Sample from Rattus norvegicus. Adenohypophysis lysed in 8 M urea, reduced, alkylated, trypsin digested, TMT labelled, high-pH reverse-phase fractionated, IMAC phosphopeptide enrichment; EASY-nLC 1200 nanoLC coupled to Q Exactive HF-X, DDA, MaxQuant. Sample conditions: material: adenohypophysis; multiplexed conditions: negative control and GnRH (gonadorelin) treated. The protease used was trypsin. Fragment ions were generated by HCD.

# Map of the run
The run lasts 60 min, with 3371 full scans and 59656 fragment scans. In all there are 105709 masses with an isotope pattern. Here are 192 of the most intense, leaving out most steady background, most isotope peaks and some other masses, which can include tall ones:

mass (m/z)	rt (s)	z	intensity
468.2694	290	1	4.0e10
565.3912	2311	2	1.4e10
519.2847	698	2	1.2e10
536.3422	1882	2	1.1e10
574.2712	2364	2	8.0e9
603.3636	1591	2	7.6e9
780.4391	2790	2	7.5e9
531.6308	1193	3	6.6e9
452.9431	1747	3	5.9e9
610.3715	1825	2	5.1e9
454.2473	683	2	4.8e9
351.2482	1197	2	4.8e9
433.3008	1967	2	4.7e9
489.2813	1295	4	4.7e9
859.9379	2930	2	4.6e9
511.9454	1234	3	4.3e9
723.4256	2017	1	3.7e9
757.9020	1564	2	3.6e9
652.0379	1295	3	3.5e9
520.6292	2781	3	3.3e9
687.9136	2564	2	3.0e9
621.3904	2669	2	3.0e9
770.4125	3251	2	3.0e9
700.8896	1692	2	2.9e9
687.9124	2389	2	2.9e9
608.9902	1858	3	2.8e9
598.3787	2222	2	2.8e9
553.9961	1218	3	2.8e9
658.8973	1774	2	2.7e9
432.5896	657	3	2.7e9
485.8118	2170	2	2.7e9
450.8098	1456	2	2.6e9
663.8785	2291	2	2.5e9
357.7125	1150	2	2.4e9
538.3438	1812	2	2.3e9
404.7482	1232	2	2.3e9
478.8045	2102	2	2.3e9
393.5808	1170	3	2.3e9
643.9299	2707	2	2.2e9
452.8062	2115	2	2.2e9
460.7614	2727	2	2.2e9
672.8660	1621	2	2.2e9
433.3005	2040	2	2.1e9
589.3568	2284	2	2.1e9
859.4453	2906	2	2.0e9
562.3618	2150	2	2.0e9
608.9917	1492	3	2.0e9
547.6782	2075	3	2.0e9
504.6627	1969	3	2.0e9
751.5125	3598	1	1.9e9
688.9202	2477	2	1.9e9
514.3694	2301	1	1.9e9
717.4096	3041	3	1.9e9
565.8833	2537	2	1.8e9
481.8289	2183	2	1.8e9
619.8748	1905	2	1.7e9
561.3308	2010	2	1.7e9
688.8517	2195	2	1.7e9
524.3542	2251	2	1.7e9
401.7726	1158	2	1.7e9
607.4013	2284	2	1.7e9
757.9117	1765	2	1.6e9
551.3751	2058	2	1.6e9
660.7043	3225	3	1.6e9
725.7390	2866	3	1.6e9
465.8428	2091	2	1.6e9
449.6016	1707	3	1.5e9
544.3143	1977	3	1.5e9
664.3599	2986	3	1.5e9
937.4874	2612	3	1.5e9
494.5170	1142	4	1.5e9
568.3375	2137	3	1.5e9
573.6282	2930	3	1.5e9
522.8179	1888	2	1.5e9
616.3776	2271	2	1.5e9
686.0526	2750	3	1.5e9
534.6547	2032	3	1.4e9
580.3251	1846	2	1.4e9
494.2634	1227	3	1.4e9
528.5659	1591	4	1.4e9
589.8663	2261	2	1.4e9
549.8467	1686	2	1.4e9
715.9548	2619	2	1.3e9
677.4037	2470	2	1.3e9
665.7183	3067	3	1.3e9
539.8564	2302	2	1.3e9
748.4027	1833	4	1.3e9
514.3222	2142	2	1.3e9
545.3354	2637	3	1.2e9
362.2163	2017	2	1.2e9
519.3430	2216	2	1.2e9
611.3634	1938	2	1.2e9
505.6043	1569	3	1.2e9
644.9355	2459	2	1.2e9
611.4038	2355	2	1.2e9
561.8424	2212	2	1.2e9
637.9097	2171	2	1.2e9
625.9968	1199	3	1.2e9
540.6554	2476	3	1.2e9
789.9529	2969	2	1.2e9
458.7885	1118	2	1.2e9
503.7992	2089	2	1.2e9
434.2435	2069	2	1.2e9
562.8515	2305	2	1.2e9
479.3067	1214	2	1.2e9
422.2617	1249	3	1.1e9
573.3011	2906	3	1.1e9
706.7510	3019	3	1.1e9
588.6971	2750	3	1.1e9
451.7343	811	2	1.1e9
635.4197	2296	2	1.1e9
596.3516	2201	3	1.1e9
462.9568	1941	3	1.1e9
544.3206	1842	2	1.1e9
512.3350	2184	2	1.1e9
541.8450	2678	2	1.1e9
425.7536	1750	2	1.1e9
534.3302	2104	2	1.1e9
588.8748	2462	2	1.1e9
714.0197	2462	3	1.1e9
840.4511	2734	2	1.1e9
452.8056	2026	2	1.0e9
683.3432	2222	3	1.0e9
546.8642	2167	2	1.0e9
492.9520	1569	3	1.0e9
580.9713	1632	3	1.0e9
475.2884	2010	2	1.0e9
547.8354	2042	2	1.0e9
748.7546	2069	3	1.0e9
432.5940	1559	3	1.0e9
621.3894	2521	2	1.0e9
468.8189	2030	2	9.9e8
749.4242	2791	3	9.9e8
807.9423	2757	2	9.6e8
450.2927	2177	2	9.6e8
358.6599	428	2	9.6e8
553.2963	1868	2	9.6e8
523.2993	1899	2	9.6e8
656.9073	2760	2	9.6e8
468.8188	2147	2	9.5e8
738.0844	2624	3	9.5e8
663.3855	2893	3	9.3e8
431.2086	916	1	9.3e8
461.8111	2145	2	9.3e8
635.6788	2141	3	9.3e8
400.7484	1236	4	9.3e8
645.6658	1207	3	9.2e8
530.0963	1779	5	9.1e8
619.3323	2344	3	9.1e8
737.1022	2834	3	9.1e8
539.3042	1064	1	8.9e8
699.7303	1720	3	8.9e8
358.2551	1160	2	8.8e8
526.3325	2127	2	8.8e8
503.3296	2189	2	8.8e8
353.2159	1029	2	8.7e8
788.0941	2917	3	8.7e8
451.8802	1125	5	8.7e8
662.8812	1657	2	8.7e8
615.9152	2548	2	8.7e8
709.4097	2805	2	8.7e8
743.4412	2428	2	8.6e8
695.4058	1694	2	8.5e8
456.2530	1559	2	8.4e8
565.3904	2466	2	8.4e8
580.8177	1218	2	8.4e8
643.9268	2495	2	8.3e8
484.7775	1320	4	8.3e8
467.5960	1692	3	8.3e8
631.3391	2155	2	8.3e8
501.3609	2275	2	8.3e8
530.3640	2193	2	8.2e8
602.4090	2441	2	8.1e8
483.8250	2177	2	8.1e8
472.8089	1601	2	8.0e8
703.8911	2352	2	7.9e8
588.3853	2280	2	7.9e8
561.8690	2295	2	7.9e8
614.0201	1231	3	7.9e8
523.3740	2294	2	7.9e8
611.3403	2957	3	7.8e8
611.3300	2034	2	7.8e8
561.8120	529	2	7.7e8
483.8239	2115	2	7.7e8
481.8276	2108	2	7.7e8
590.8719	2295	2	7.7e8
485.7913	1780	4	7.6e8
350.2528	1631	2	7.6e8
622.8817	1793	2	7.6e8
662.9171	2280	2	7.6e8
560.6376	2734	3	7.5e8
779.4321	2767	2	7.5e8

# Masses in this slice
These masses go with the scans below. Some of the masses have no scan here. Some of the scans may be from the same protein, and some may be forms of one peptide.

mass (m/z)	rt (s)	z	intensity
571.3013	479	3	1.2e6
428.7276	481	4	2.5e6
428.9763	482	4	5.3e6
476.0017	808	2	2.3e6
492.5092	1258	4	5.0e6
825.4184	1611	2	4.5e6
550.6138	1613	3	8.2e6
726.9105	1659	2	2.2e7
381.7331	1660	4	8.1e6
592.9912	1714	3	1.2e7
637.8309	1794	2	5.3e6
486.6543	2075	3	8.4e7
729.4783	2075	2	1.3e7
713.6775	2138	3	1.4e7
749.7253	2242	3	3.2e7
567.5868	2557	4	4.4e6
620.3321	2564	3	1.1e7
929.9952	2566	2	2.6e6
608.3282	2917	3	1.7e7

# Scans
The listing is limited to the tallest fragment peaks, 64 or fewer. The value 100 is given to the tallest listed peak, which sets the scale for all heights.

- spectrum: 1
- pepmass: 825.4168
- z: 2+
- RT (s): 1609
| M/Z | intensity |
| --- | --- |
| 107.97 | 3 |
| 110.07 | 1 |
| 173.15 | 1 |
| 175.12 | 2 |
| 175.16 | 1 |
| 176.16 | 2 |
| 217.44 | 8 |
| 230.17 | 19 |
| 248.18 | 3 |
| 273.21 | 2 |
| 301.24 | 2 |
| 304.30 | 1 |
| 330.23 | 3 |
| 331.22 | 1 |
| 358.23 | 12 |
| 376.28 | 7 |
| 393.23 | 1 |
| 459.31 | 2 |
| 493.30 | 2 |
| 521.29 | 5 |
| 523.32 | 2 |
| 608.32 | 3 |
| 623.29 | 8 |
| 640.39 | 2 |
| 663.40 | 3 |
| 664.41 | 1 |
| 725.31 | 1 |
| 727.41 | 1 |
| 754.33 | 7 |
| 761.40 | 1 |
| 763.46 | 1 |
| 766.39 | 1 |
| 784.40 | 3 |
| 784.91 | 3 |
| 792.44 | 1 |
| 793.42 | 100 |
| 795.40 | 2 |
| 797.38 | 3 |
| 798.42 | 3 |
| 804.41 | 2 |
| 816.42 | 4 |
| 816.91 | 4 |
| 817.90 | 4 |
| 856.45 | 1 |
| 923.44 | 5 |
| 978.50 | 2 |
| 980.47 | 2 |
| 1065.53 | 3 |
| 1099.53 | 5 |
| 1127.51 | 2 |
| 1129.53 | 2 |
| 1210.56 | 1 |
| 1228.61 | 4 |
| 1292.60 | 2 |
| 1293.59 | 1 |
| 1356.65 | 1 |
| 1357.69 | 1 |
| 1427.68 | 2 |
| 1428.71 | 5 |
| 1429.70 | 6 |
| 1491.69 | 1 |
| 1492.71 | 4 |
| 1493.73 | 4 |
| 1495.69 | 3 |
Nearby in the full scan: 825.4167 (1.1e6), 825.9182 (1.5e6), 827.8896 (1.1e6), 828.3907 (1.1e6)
Candidate peptides:
  [+229.1629]-QYSGEEGFM[+15.9949]K[+229.1629] - 0.99
Source protein: Unconventional myosin-Va (Myo5a, Q9QYF3)
Fragment annotation:
tag ion: 230.17
a1: 330.23
b1: 358.23
y1: 376.28
y2-CH4SO: 459.31
a2: 493.30
b2: 521.29
y2: 523.32
b3: 608.32
y4-CH4SO: 663.40
y4: 727.41
y5-CH4SO: 792.44
precursor-CH4SO++: 793.42
precursor-H2O++: 816.42
precursor-NH3++: 816.91
y5: 856.45
b6: 923.44
a8: 1099.53
b8: 1127.51
y8: 1129.53
b9-CH4SO: 1210.56
y9-CH4SO: 1228.61
y9: 1292.60

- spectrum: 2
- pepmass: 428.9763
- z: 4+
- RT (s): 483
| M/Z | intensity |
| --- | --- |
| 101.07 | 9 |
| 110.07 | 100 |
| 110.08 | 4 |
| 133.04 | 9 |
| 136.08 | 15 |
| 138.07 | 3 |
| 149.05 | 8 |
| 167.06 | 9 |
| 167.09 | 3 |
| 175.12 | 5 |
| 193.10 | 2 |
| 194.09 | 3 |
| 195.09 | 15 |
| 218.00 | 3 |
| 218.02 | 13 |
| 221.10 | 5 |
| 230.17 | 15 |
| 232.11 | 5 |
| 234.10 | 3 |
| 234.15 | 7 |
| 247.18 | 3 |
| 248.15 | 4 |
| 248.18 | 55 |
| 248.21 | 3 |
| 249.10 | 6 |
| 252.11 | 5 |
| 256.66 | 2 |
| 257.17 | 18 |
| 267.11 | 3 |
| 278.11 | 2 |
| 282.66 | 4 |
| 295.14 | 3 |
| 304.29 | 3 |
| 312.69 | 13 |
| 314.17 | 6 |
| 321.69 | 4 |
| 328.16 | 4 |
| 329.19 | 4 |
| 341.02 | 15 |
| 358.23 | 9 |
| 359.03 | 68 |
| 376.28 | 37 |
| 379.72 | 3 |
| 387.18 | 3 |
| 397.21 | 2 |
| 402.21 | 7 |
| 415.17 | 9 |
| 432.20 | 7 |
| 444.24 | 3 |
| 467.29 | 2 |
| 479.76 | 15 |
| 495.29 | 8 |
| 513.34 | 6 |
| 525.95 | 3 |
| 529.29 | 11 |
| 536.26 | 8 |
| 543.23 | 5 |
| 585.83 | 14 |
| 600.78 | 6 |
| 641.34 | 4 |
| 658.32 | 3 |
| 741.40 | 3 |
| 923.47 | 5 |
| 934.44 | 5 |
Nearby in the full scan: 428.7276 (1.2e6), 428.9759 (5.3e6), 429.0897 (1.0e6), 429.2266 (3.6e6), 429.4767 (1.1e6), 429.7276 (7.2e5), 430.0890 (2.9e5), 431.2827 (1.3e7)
Candidate peptides:
  [+229.1629]-QHC[+57.0215]VAETATRPGR as its M+1 isotope - 0.75
  anything else - 0.25
Source protein: procollagen-proline 3-dioxygenase (P3h3, A0AA76ENW5), if the peptide is right
Fragment annotation:
imm(Q): 101.07
imm(H): 110.07
imm(C(cam)): 133.04
y1: 175.12
tag ion: 230.17
b2++: 248.15
b3++: 328.16
y3: 329.19
b1: 358.23
y7++: 379.72
y8++: 444.24
a2: 467.29
y9++: 479.76
b2: 495.29
y10++: 529.29
y7-NH3: 741.40

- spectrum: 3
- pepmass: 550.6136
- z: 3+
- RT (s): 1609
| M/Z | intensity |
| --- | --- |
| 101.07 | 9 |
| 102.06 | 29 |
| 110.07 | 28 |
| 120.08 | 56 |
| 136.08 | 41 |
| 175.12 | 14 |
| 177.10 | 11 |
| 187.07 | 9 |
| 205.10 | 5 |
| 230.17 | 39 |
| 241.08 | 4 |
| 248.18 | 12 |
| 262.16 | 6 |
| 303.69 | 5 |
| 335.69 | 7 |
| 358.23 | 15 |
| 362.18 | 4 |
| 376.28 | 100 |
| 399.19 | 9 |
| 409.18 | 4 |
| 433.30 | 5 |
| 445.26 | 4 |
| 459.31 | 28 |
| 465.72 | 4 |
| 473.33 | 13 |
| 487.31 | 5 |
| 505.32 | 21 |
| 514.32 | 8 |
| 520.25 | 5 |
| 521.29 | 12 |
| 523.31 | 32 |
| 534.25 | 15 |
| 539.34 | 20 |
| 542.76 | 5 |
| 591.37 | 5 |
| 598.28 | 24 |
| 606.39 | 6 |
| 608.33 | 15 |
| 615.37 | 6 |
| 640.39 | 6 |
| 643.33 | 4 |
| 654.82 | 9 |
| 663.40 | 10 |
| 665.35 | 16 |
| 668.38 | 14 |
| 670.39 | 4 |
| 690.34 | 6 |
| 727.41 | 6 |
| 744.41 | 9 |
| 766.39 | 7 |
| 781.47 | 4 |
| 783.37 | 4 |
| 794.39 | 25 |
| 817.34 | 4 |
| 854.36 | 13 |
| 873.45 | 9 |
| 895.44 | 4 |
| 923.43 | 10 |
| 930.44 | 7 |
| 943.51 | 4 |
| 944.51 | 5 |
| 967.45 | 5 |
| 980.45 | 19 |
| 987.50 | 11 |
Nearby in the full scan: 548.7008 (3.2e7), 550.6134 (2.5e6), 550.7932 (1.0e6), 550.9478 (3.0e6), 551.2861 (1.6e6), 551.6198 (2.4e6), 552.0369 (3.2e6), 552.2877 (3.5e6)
The same neutral mass as scan 1, in a different charge state and at about the same time. Recurring here: scan 1's b1, b2, b3, b6, y1, y2 and y4.
Candidate peptides:
  [+229.1629]-QYSGEEGFM[+15.9949]K[+229.1629] - 0.99
Source protein: Unconventional myosin-Va (Myo5a, Q9QYF3)
Fragment annotation:
imm(Q): 101.07
imm(E): 102.06
imm(F): 120.08
imm(Y): 136.08
int(GF-CO): 177.10
int(GE): 187.07
int(GF): 205.10
tag ion: 230.17
y2++: 262.16
y3-CH4SO++: 303.69
y3++: 335.69
b1: 358.23
y1: 376.28
y2-CH4SO: 459.31
b2: 521.29
y2: 523.31
y3-CH4SO: 606.39
b3: 608.33
y4-CH4SO: 663.40
b4: 665.35
y4: 727.41
a5: 766.39
b5: 794.39
a6: 895.44
b6: 923.43
b7: 980.45

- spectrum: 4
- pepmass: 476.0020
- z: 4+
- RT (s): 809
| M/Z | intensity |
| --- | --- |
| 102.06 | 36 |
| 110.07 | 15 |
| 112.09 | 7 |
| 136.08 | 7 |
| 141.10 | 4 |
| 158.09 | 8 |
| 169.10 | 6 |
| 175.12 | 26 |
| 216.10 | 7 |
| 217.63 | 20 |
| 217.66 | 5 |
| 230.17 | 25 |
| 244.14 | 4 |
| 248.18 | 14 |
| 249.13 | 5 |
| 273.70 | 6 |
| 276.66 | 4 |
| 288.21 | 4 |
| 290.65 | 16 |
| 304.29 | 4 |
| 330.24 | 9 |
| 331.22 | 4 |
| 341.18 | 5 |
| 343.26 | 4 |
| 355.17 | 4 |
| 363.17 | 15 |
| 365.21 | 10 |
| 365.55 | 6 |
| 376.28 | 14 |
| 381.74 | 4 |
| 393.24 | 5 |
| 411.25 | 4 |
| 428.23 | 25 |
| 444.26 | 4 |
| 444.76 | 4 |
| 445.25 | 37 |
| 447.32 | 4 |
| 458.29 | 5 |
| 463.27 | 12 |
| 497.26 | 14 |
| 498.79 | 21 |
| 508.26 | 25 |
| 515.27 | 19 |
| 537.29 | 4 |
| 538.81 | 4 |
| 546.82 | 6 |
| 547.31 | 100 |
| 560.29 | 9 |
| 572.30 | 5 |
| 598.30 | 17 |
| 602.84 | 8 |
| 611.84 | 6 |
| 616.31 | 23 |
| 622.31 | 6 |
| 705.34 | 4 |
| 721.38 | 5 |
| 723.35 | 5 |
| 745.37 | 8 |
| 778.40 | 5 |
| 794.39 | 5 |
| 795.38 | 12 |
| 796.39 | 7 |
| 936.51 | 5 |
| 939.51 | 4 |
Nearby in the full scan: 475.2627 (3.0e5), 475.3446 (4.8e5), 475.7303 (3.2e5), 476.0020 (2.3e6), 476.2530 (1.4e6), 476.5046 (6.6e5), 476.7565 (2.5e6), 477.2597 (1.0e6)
Candidate peptides: unknown

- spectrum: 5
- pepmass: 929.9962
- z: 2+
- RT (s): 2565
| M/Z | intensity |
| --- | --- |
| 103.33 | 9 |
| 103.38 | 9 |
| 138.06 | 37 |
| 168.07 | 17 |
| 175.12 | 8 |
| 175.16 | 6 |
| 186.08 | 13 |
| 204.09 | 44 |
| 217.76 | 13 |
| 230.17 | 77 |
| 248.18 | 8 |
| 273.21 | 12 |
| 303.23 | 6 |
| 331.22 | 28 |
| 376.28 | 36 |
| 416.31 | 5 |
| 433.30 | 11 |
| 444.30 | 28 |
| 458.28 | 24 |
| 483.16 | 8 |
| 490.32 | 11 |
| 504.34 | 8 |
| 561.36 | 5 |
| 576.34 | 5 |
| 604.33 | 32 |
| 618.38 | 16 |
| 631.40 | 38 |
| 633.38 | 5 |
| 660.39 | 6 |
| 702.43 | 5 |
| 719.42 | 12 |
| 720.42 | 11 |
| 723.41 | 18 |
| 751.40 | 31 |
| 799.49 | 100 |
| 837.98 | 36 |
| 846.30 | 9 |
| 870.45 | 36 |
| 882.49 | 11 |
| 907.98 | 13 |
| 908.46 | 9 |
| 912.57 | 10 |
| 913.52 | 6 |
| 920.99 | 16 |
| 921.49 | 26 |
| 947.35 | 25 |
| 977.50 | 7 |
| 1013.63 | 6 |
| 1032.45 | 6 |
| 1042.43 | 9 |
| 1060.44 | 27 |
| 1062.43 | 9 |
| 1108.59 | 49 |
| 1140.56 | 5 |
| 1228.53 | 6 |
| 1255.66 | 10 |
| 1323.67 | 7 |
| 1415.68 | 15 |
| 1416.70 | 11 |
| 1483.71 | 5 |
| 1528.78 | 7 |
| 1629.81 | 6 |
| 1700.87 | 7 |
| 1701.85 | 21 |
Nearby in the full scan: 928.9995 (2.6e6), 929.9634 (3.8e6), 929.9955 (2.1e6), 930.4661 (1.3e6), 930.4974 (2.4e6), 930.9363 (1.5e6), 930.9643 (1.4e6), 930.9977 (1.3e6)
Candidate peptides:
  [+229.1629]-TIC[+57.0215]FPEYTGANK[+229.1629] - 0.99
Source protein: Guanine nucleotide-binding protein G(i) subunit alpha-2 (Gnai2, P04897)
Fragment annotation:
tag ion: 230.17
a1: 303.23
b1: 331.22
y1: 376.28
a2: 416.31
b2: 444.30
y2: 490.32
y3: 561.36
a3: 576.34
b3: 604.33
y4: 618.38
y5: 719.42
a4: 723.41
b4: 751.40
y6: 882.49
precursor-H2O++: 920.99
precursor-NH3++: 921.49
b6: 977.50
y8: 1108.59
b7: 1140.56
y9: 1255.66
y10: 1415.68
b11: 1483.71
y11: 1528.78

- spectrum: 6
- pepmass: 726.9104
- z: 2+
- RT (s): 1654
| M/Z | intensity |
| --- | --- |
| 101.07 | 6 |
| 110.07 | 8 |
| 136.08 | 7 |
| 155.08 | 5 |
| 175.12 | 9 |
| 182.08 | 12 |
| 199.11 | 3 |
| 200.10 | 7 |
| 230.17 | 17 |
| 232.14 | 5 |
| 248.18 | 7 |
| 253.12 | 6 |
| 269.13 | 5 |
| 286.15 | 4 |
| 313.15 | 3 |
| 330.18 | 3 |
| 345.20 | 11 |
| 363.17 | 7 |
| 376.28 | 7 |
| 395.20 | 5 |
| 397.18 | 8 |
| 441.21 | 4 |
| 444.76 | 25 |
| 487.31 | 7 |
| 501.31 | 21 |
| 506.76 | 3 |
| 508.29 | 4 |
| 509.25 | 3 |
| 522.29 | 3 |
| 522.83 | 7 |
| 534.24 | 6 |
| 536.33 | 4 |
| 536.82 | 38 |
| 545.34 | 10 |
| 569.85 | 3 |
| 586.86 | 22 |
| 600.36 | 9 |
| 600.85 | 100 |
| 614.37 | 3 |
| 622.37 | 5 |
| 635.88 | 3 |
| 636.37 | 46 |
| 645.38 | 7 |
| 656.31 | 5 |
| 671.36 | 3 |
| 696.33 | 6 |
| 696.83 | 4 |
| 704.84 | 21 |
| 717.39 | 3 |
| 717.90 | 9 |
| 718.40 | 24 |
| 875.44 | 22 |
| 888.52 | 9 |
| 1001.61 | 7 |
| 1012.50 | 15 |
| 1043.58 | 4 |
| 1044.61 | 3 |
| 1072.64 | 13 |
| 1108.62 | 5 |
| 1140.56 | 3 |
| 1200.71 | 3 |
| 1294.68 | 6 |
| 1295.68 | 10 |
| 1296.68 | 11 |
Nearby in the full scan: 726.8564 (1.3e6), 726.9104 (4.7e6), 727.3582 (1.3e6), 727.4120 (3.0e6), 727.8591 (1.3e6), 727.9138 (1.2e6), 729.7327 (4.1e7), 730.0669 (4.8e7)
Candidate peptides:
  [+229.1629]-DK[+229.1629]GEIAQAY - 0.98
Source protein: Unconventional myosin-Va (Myo5a, Q9QYF3)
Fragment annotation:
imm(Q): 101.07
imm(Y): 136.08
y1: 182.08
int(AQ): 200.10
tag ion: 230.17
y2: 253.12
b1: 345.20
y3-H2O: 363.17
b4++: 444.76
b5++: 501.31
b6++: 536.82
b7++: 600.85
b8++: 636.37
precursor-H2O++: 717.90
precursor-NH3++: 718.40
b4: 888.52
b5: 1001.61
b6: 1072.64
y8: 1108.62
b7: 1200.71

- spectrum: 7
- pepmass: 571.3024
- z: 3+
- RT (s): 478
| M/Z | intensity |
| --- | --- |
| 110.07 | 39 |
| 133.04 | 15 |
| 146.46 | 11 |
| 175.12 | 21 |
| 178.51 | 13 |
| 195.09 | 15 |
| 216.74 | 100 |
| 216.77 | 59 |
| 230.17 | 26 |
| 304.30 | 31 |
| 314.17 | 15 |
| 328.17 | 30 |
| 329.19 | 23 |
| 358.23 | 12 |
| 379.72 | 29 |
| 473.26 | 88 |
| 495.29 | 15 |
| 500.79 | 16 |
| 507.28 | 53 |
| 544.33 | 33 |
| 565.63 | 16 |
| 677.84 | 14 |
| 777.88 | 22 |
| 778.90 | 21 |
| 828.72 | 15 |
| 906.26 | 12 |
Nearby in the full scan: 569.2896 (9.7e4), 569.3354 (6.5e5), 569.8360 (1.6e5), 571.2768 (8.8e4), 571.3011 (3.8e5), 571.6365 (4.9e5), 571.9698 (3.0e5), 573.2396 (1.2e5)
Candidate peptides:
  [+229.1629]-QHC[+57.0215]VAETATRPGR - 0.99
Source protein: procollagen-proline 3-dioxygenase (P3h3, A0AA76ENW5)
Fragment annotation:
imm(H): 110.07
imm(C(cam)): 133.04
y1: 175.12
tag ion: 230.17
b3++: 328.17
y3: 329.19
b1: 358.23
y7++: 379.72
b2: 495.29
precursor-NH3+++: 565.63
y12++: 677.84

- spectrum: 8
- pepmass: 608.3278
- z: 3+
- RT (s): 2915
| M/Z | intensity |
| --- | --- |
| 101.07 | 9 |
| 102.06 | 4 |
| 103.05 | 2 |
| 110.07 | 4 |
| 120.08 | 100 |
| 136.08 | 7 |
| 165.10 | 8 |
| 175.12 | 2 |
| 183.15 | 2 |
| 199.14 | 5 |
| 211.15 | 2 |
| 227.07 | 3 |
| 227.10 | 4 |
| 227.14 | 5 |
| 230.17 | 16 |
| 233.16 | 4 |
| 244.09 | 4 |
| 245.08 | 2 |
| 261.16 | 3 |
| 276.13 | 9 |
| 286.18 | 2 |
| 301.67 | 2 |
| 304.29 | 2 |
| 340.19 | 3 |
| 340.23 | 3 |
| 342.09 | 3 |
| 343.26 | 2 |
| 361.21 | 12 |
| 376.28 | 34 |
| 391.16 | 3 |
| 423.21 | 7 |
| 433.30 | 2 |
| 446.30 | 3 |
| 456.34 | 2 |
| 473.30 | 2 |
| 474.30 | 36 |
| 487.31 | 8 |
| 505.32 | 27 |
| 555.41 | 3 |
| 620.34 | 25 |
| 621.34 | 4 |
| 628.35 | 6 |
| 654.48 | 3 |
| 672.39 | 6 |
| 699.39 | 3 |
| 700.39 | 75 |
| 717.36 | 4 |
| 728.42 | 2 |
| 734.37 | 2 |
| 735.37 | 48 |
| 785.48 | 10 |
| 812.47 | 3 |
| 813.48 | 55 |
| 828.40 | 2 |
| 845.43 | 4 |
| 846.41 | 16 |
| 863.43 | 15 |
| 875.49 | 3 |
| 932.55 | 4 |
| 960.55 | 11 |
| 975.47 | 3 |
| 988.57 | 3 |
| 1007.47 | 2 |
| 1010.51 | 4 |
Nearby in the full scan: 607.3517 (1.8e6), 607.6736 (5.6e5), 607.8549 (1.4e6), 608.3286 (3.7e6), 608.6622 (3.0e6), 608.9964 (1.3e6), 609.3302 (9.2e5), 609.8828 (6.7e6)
Candidate peptides:
  [+229.1629]-MLPELFQDDEK[+229.1629] - 0.99
Source protein: Unconventional myosin-Va (Myo5a, Q9QYF3)
Fragment annotation:
imm(Q): 101.07
imm(E): 102.06
imm(F): 120.08
int(LP-CO): 183.15
int(LP): 211.15
int(DE-H2O): 227.07
int(PE): 227.10
tag ion: 230.17
int(LF-CO): 233.16
int(QD): 244.09
int(DE): 245.08
int(LF): 261.16
int(FQ): 276.13
y3-H2O++: 301.67
int(LPE): 340.19
b1: 361.21
y1: 376.28
int(FQD): 391.16
y5-H2O++: 423.21
a2: 446.30
b2: 474.30
y2-H2O: 487.31
y2: 505.32
y3: 620.34
a4: 672.39
b4: 700.39
y4-H2O: 717.36
y4: 735.37
a5: 785.48
b5: 813.48
y5-H2O: 845.43
y5-NH3: 846.41
y5: 863.43
a6: 932.55
b6: 960.55
y6: 1010.51

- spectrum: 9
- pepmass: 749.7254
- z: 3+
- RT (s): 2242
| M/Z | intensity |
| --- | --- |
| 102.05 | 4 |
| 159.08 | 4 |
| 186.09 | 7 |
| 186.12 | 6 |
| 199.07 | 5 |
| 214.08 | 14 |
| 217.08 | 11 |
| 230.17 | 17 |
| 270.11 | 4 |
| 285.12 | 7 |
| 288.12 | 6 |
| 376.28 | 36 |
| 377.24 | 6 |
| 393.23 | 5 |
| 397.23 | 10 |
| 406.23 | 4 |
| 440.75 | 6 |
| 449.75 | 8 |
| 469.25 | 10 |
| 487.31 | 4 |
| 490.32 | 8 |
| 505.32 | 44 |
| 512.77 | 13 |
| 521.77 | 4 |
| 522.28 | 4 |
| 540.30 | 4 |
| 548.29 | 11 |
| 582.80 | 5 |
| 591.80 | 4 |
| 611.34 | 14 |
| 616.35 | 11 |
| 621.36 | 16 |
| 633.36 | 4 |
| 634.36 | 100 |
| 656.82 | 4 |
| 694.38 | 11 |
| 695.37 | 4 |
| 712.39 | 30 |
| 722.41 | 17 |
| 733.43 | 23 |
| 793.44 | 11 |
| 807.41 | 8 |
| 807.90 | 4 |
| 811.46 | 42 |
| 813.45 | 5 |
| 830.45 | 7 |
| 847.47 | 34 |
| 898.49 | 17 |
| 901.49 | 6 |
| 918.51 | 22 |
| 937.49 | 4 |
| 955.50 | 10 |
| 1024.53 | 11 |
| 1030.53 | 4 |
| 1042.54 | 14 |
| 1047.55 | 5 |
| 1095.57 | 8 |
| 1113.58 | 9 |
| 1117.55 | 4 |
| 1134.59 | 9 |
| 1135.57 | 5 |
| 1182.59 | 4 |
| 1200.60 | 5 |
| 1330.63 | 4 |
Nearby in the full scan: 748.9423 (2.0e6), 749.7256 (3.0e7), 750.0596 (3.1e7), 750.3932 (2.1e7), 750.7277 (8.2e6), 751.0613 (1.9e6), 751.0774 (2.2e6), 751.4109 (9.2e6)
Candidate peptides:
  [+229.1629]-YFATVSGSASEANVEEK[+229.1629] - 0.99
Source protein: Unconventional myosin-Va (Myo5a, Q9QYF3)
Fragment annotation:
imm(E): 102.05
int(SA): 159.08
int(AN): 186.09
int(SE-H2O): 199.07
int(SE): 217.08
tag ion: 230.17
int(ASE-H2O): 270.11
int(ASE): 288.12
y1: 376.28
b1: 393.23
y2-H2O: 487.31
y2: 505.32
b2: 540.30
b3: 611.34
y3-H2O: 616.35
y3: 634.36
b4-H2O: 694.38
b4: 712.39
y4: 733.43
b5-H2O: 793.44
b5: 811.46
y5-NH3: 830.45
y5: 847.47
b6: 898.49
y6-NH3: 901.49
y6: 918.51
b7: 955.50
b8-H2O: 1024.53
y7-NH3: 1030.53
b8: 1042.54
y7: 1047.55
b9-H2O: 1095.57
b9: 1113.58
y8: 1134.59
b10: 1200.60

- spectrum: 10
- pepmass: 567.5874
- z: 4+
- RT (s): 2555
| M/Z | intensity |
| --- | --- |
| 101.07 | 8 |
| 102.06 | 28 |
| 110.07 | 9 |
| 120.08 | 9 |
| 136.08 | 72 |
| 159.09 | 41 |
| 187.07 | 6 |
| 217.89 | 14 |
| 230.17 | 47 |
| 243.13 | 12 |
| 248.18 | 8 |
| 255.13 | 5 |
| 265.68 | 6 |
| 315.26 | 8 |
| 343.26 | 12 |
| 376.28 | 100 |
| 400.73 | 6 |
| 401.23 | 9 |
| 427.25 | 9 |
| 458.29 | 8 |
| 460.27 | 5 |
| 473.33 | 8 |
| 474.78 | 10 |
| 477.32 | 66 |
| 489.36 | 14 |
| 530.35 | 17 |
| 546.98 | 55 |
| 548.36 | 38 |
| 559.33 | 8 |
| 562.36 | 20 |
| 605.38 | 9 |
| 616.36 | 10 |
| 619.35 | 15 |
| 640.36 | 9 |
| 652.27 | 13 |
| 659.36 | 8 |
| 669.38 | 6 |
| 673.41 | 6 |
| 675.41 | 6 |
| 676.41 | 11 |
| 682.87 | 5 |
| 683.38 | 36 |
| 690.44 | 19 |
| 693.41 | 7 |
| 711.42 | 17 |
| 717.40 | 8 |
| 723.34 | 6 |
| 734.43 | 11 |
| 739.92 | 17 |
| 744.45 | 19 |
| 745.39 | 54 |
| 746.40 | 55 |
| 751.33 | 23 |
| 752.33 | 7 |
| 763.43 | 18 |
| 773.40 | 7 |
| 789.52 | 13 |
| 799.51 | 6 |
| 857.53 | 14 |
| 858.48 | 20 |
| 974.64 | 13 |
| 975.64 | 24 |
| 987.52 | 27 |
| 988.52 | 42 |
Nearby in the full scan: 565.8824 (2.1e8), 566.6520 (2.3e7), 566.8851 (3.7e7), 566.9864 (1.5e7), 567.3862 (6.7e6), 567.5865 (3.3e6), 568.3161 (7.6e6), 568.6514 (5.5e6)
Candidate peptides:
  [+229.1629]-YK[+229.1629]QETEQLVSNLK[+229.1629] - 0.99
Source protein: Unconventional myosin-Va (Myo5a, Q9QYF3)
Fragment annotation:
imm(Q): 101.07
imm(E): 102.06
imm(Y): 136.08
tag ion: 230.17
y1: 376.28
y2: 489.36
b6++: 619.35
y4-NH3: 673.41
b7++: 683.38
y4: 690.44
b8++: 739.92

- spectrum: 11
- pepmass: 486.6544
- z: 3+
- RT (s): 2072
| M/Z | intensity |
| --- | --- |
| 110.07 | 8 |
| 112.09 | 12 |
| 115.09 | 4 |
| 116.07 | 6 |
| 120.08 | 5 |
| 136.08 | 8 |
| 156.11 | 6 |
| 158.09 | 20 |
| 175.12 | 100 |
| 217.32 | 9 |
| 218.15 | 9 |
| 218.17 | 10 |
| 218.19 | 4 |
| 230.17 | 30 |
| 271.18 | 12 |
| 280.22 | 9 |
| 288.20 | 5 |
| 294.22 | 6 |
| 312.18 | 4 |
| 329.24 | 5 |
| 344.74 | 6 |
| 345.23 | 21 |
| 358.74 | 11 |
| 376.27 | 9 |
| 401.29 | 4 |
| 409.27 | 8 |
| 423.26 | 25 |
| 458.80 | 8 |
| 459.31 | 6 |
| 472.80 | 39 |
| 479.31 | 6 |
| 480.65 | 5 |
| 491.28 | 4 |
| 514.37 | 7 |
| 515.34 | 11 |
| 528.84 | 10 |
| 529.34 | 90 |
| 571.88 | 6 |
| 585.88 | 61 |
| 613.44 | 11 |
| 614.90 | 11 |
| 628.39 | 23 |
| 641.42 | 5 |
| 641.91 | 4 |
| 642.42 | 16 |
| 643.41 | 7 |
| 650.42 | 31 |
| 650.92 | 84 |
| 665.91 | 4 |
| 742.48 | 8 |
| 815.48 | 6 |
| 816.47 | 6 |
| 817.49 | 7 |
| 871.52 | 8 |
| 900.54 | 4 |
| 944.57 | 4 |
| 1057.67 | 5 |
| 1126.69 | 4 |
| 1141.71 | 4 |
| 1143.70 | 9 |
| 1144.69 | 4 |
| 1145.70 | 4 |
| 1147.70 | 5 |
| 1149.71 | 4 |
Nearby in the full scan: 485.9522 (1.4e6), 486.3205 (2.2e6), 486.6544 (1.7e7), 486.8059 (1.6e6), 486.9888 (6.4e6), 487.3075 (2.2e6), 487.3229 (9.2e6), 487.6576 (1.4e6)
Candidate peptides:
  [+229.1629]-K[+229.1629]EEVLILR - 0.99
Source protein: Unconventional myosin-Va (Myo5a, Q9QYF3) (or a close relative)
Fragment annotation:
imm(R-NH3): 112.09
y1-NH3: 158.09
y1: 175.12
tag ion: 230.17
y2-NH3: 271.18
y2: 288.20
b1++: 294.22
b2++: 358.74
y3: 401.29
b3++: 423.26
b4++: 472.80
precursor-H2O+++: 480.65
y4: 514.37
b5++: 529.34
b6++: 585.88
y5: 613.44
b7++: 642.42
y6: 742.48
y7: 871.52
b5: 1057.67

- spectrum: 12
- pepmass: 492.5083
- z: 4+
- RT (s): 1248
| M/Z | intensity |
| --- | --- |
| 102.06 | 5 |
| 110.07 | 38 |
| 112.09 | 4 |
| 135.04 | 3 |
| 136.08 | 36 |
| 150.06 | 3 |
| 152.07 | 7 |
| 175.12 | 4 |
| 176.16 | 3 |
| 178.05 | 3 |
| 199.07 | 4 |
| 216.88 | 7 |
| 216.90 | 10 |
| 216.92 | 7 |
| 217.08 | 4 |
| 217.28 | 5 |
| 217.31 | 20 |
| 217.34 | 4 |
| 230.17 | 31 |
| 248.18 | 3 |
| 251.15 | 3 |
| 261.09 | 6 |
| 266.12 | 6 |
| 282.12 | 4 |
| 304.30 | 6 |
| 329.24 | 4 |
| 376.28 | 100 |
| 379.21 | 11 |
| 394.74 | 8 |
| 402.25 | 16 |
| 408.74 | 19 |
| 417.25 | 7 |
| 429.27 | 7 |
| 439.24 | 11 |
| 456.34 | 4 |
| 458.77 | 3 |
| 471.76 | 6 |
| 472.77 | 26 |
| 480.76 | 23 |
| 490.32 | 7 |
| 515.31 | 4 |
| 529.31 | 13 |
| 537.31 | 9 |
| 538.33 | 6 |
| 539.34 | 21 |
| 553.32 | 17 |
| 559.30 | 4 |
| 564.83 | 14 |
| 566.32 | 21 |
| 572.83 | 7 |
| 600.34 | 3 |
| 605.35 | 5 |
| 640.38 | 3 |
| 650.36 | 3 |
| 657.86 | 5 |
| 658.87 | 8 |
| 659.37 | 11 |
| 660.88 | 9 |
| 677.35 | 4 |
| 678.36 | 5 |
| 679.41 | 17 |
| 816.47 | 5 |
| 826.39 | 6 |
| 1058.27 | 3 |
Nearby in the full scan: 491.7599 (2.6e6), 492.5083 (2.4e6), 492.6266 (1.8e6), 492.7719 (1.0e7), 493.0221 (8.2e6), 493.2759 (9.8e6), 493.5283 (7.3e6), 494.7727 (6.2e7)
Candidate peptides: unidentified

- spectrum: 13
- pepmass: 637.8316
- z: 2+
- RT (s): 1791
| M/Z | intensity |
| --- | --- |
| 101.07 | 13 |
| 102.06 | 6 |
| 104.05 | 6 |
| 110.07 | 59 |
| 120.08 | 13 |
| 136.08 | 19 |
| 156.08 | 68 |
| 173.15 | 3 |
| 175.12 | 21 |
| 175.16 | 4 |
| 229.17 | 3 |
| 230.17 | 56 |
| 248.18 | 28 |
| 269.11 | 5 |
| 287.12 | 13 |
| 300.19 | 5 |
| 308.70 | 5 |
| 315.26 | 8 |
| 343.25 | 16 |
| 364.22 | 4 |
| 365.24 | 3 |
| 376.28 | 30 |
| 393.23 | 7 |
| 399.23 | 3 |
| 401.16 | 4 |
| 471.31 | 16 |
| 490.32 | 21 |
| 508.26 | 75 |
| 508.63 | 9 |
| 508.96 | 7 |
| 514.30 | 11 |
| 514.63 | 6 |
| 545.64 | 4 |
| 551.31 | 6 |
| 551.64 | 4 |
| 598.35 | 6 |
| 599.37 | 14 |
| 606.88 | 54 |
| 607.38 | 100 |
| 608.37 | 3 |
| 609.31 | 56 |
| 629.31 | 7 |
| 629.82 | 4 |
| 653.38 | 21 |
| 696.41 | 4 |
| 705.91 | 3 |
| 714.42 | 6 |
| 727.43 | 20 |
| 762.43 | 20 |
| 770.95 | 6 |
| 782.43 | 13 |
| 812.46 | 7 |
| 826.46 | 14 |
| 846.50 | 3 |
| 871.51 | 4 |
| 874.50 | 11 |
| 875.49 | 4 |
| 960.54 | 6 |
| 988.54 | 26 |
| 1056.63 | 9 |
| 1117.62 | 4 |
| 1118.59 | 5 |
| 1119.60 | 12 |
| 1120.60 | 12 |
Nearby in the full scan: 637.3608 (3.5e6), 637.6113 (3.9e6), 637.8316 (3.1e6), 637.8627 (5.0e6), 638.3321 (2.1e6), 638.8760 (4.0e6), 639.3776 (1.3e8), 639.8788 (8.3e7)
Candidate peptides:
  [+229.1629]-LQQQFNMH - 0.99
Source protein: Unconventional myosin-Va (Myo5a, Q9QYF3)
Fragment annotation:
imm(Q): 101.07
imm(M): 104.05
imm(H): 110.07
imm(F): 120.08
y1: 156.08
tag ion: 230.17
y2-H2O: 269.11
y2: 287.12
a1: 315.26
b1: 343.25
y3: 401.16
b2: 471.31
b3: 599.37
b4: 727.43
b5: 874.50
a6: 960.54
b6: 988.54

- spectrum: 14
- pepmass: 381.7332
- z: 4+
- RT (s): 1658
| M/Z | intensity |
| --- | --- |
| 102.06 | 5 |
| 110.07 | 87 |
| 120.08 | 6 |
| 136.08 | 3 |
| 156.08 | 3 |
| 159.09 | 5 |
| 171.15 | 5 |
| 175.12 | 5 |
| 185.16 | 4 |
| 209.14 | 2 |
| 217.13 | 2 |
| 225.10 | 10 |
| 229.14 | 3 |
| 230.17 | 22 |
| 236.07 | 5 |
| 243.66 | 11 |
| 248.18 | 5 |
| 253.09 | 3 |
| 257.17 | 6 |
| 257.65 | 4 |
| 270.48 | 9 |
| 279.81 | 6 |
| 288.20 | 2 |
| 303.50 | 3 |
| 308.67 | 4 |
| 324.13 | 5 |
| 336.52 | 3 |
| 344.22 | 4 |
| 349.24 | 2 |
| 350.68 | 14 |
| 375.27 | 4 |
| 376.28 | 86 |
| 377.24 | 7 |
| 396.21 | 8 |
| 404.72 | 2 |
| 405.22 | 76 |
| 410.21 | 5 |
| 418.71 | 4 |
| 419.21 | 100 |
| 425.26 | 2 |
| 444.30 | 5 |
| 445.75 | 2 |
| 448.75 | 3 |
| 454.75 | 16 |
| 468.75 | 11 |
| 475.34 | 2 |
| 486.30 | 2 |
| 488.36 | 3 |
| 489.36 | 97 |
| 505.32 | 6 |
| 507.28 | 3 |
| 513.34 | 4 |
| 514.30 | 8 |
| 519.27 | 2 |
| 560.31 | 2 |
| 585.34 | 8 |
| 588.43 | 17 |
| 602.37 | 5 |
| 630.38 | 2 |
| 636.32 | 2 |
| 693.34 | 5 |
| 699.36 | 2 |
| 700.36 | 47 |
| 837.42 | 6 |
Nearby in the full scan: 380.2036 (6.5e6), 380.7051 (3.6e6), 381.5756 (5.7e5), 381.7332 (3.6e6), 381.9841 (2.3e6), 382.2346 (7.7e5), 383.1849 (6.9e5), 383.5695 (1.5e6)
Candidate peptides:
  [+229.1629]-FHADHVVLK[+229.1629] - 0.99
Source protein: Alpha-catulin (Ctnnal1, D4A739)
Fragment annotation:
imm(H): 110.07
imm(F): 120.08
int(DH-CO): 225.10
tag ion: 230.17
int(DH): 253.09
b2++: 257.65
b5+++: 279.81
int(HAD): 324.13
a1: 349.24
b4++: 350.68
y1: 376.28
b1: 377.24
b5-H2O++: 410.21
b5++: 419.21
b6++: 468.75
a2: 486.30
y2: 489.36
b2: 514.30
b3: 585.34
y3: 588.43
b4: 700.36
b5: 837.42

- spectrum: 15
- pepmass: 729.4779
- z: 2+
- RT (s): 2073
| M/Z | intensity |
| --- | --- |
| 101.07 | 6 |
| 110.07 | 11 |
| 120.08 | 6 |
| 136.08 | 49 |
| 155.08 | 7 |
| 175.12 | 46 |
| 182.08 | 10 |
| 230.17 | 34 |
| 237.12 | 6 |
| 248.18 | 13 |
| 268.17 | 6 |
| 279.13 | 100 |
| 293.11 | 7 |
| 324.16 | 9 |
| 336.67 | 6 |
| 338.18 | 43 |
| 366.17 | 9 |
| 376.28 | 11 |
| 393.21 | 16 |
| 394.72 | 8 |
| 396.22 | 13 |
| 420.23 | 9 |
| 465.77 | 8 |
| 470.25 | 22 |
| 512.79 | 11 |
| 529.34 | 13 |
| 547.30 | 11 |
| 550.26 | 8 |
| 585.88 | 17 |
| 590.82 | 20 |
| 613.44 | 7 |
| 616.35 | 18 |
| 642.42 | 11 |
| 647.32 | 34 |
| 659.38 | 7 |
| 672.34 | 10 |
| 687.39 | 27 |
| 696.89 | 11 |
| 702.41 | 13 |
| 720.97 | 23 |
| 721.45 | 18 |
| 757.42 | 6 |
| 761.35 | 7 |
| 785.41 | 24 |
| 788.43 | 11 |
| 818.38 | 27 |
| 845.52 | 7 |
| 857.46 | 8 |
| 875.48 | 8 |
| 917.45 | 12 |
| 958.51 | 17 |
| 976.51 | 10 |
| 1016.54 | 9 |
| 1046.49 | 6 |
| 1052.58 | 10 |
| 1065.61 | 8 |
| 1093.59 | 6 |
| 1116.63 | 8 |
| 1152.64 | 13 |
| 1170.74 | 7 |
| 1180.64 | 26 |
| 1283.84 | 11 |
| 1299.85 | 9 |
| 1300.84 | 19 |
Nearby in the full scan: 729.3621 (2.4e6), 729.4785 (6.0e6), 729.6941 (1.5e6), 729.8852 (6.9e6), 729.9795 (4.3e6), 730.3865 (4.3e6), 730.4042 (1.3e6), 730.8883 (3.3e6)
The same neutral mass as scan 11, at another charge and at about the same time. The peaks in common include scan 11's b5++, b6++, b7++, y1 and y5.
Candidate peptides:
  [+229.1629]-K[+229.1629]EEVLILR - 0.90
Source protein: Unconventional myosin-Va (Myo5a, Q9QYF3) (or a close relative)
Fragment annotation:
y1: 175.12
tag ion: 230.17
b5++: 529.34
b6++: 585.88
y5: 613.44
b7++: 642.42
precursor-NH3++: 720.97
b3: 845.52
b6: 1170.74
b7: 1283.84

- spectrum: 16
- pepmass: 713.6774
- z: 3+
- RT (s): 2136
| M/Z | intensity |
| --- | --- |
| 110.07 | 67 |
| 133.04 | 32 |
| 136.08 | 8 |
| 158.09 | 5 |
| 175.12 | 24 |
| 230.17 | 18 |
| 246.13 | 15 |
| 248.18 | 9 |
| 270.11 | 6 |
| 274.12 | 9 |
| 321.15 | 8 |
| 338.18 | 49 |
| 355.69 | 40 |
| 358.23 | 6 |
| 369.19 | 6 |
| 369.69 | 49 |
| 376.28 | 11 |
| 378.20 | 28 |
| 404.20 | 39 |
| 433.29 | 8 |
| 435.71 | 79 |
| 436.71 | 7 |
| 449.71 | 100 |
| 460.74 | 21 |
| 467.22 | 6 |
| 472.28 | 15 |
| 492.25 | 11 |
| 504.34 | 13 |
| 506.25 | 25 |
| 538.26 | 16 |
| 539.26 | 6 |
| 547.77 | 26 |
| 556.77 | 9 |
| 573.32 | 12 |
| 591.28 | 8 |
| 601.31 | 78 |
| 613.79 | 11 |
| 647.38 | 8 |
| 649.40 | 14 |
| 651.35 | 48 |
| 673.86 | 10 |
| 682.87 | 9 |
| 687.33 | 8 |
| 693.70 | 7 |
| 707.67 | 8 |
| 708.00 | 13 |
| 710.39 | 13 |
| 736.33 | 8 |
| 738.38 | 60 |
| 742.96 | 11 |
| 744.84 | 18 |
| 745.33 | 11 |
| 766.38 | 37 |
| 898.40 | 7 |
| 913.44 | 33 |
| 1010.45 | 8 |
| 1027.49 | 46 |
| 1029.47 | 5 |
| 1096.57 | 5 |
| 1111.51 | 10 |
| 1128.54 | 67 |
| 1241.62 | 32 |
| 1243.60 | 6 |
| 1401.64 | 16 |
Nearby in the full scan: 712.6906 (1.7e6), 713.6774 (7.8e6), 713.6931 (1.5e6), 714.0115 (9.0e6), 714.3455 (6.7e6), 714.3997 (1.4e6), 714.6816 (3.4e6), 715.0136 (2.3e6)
Candidate peptides:
  [+229.1629]-QNEHC[+57.0215]LTNFDLAEYR - 0.99
Source protein: Unconventional myosin-Va (Myo5a, Q9QYF3)
Fragment annotation:
imm(H): 110.07
imm(C(cam)): 133.04
imm(Y): 136.08
y1-NH3: 158.09
y1: 175.12
tag ion: 230.17
int(C[+57.0215]L-CO): 246.13
int(C[+57.0215]L): 274.12
y2-NH3: 321.15
y2: 338.18
b1: 358.23
b4++: 369.69
b5++: 449.71
y3: 467.22
b2: 472.28
b6++: 506.25
y4: 538.26
b7-H2O++: 547.77
b7++: 556.77
a3: 573.32
b3: 601.31
b8++: 613.79
y5: 651.35
b9++: 687.33
precursor-H2O+++: 707.67
precursor-NH3+++: 708.00
b10-NH3++: 736.33
b4: 738.38
b10++: 744.84
y6: 766.38
y7: 913.44
y8-NH3: 1010.45
y8: 1027.49
y9-NH3: 1111.51
y9: 1128.54
y10: 1241.62
y11: 1401.64

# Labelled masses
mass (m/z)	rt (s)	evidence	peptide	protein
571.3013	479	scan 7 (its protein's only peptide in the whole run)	[+229.1629]-QHC[+57.0215]VAETATRPGR	P3h3 (rests on one peptide)
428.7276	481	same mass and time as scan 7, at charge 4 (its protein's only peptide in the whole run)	[+229.1629]-QHC[+57.0215]VAETATRPGR	P3h3 (rests on one peptide)
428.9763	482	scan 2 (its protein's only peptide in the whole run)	[+229.1629]-QHC[+57.0215]VAETATRPGR as its M+1 isotope (uncertain)	P3h3, if the peptide is right (rests on one peptide)
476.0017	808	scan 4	unknown	-
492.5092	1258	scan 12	unknown	-
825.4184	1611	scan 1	[+229.1629]-QYSGEEGFM[+15.9949]K[+229.1629]	Myo5a
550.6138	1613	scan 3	[+229.1629]-QYSGEEGFM[+15.9949]K[+229.1629]	Myo5a
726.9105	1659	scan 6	[+229.1629]-DK[+229.1629]GEIAQAY	Myo5a
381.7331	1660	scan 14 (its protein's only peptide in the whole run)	[+229.1629]-FHADHVVLK[+229.1629]	Ctnnal1 (rests on one peptide)
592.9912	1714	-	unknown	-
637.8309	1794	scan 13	[+229.1629]-LQQQFNMH	Myo5a
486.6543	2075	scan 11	[+229.1629]-K[+229.1629]EEVLILR	Myo5a (or a close relative)
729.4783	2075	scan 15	[+229.1629]-K[+229.1629]EEVLILR	Myo5a (or a close relative)
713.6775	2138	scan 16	[+229.1629]-QNEHC[+57.0215]LTNFDLAEYR	Myo5a
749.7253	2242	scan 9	[+229.1629]-YFATVSGSASEANVEEK[+229.1629]	Myo5a
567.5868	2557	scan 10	[+229.1629]-YK[+229.1629]QETEQLVSNLK[+229.1629]	Myo5a
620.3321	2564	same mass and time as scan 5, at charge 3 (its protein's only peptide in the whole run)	[+229.1629]-TIC[+57.0215]FPEYTGANK[+229.1629]	Gnai2 (rests on one peptide)
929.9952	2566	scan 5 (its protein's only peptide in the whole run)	[+229.1629]-TIC[+57.0215]FPEYTGANK[+229.1629]	Gnai2 (rests on one peptide)
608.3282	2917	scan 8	[+229.1629]-MLPELFQDDEK[+229.1629]	Myo5a

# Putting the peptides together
- Scans 1, 3, 6, 8, 9, 10, 11, 13, 15 and 16: 8 peptides of Unconventional myosin-Va (Myo5a, Q9QYF3). These scans cover residues 179-195, 461-468, 587-597, 1016-1028, 1263-1270, 1304-1312, 1543-1552 and 1558-1572 of its 1828 residues. 1 of the peptides could also come from a close relative.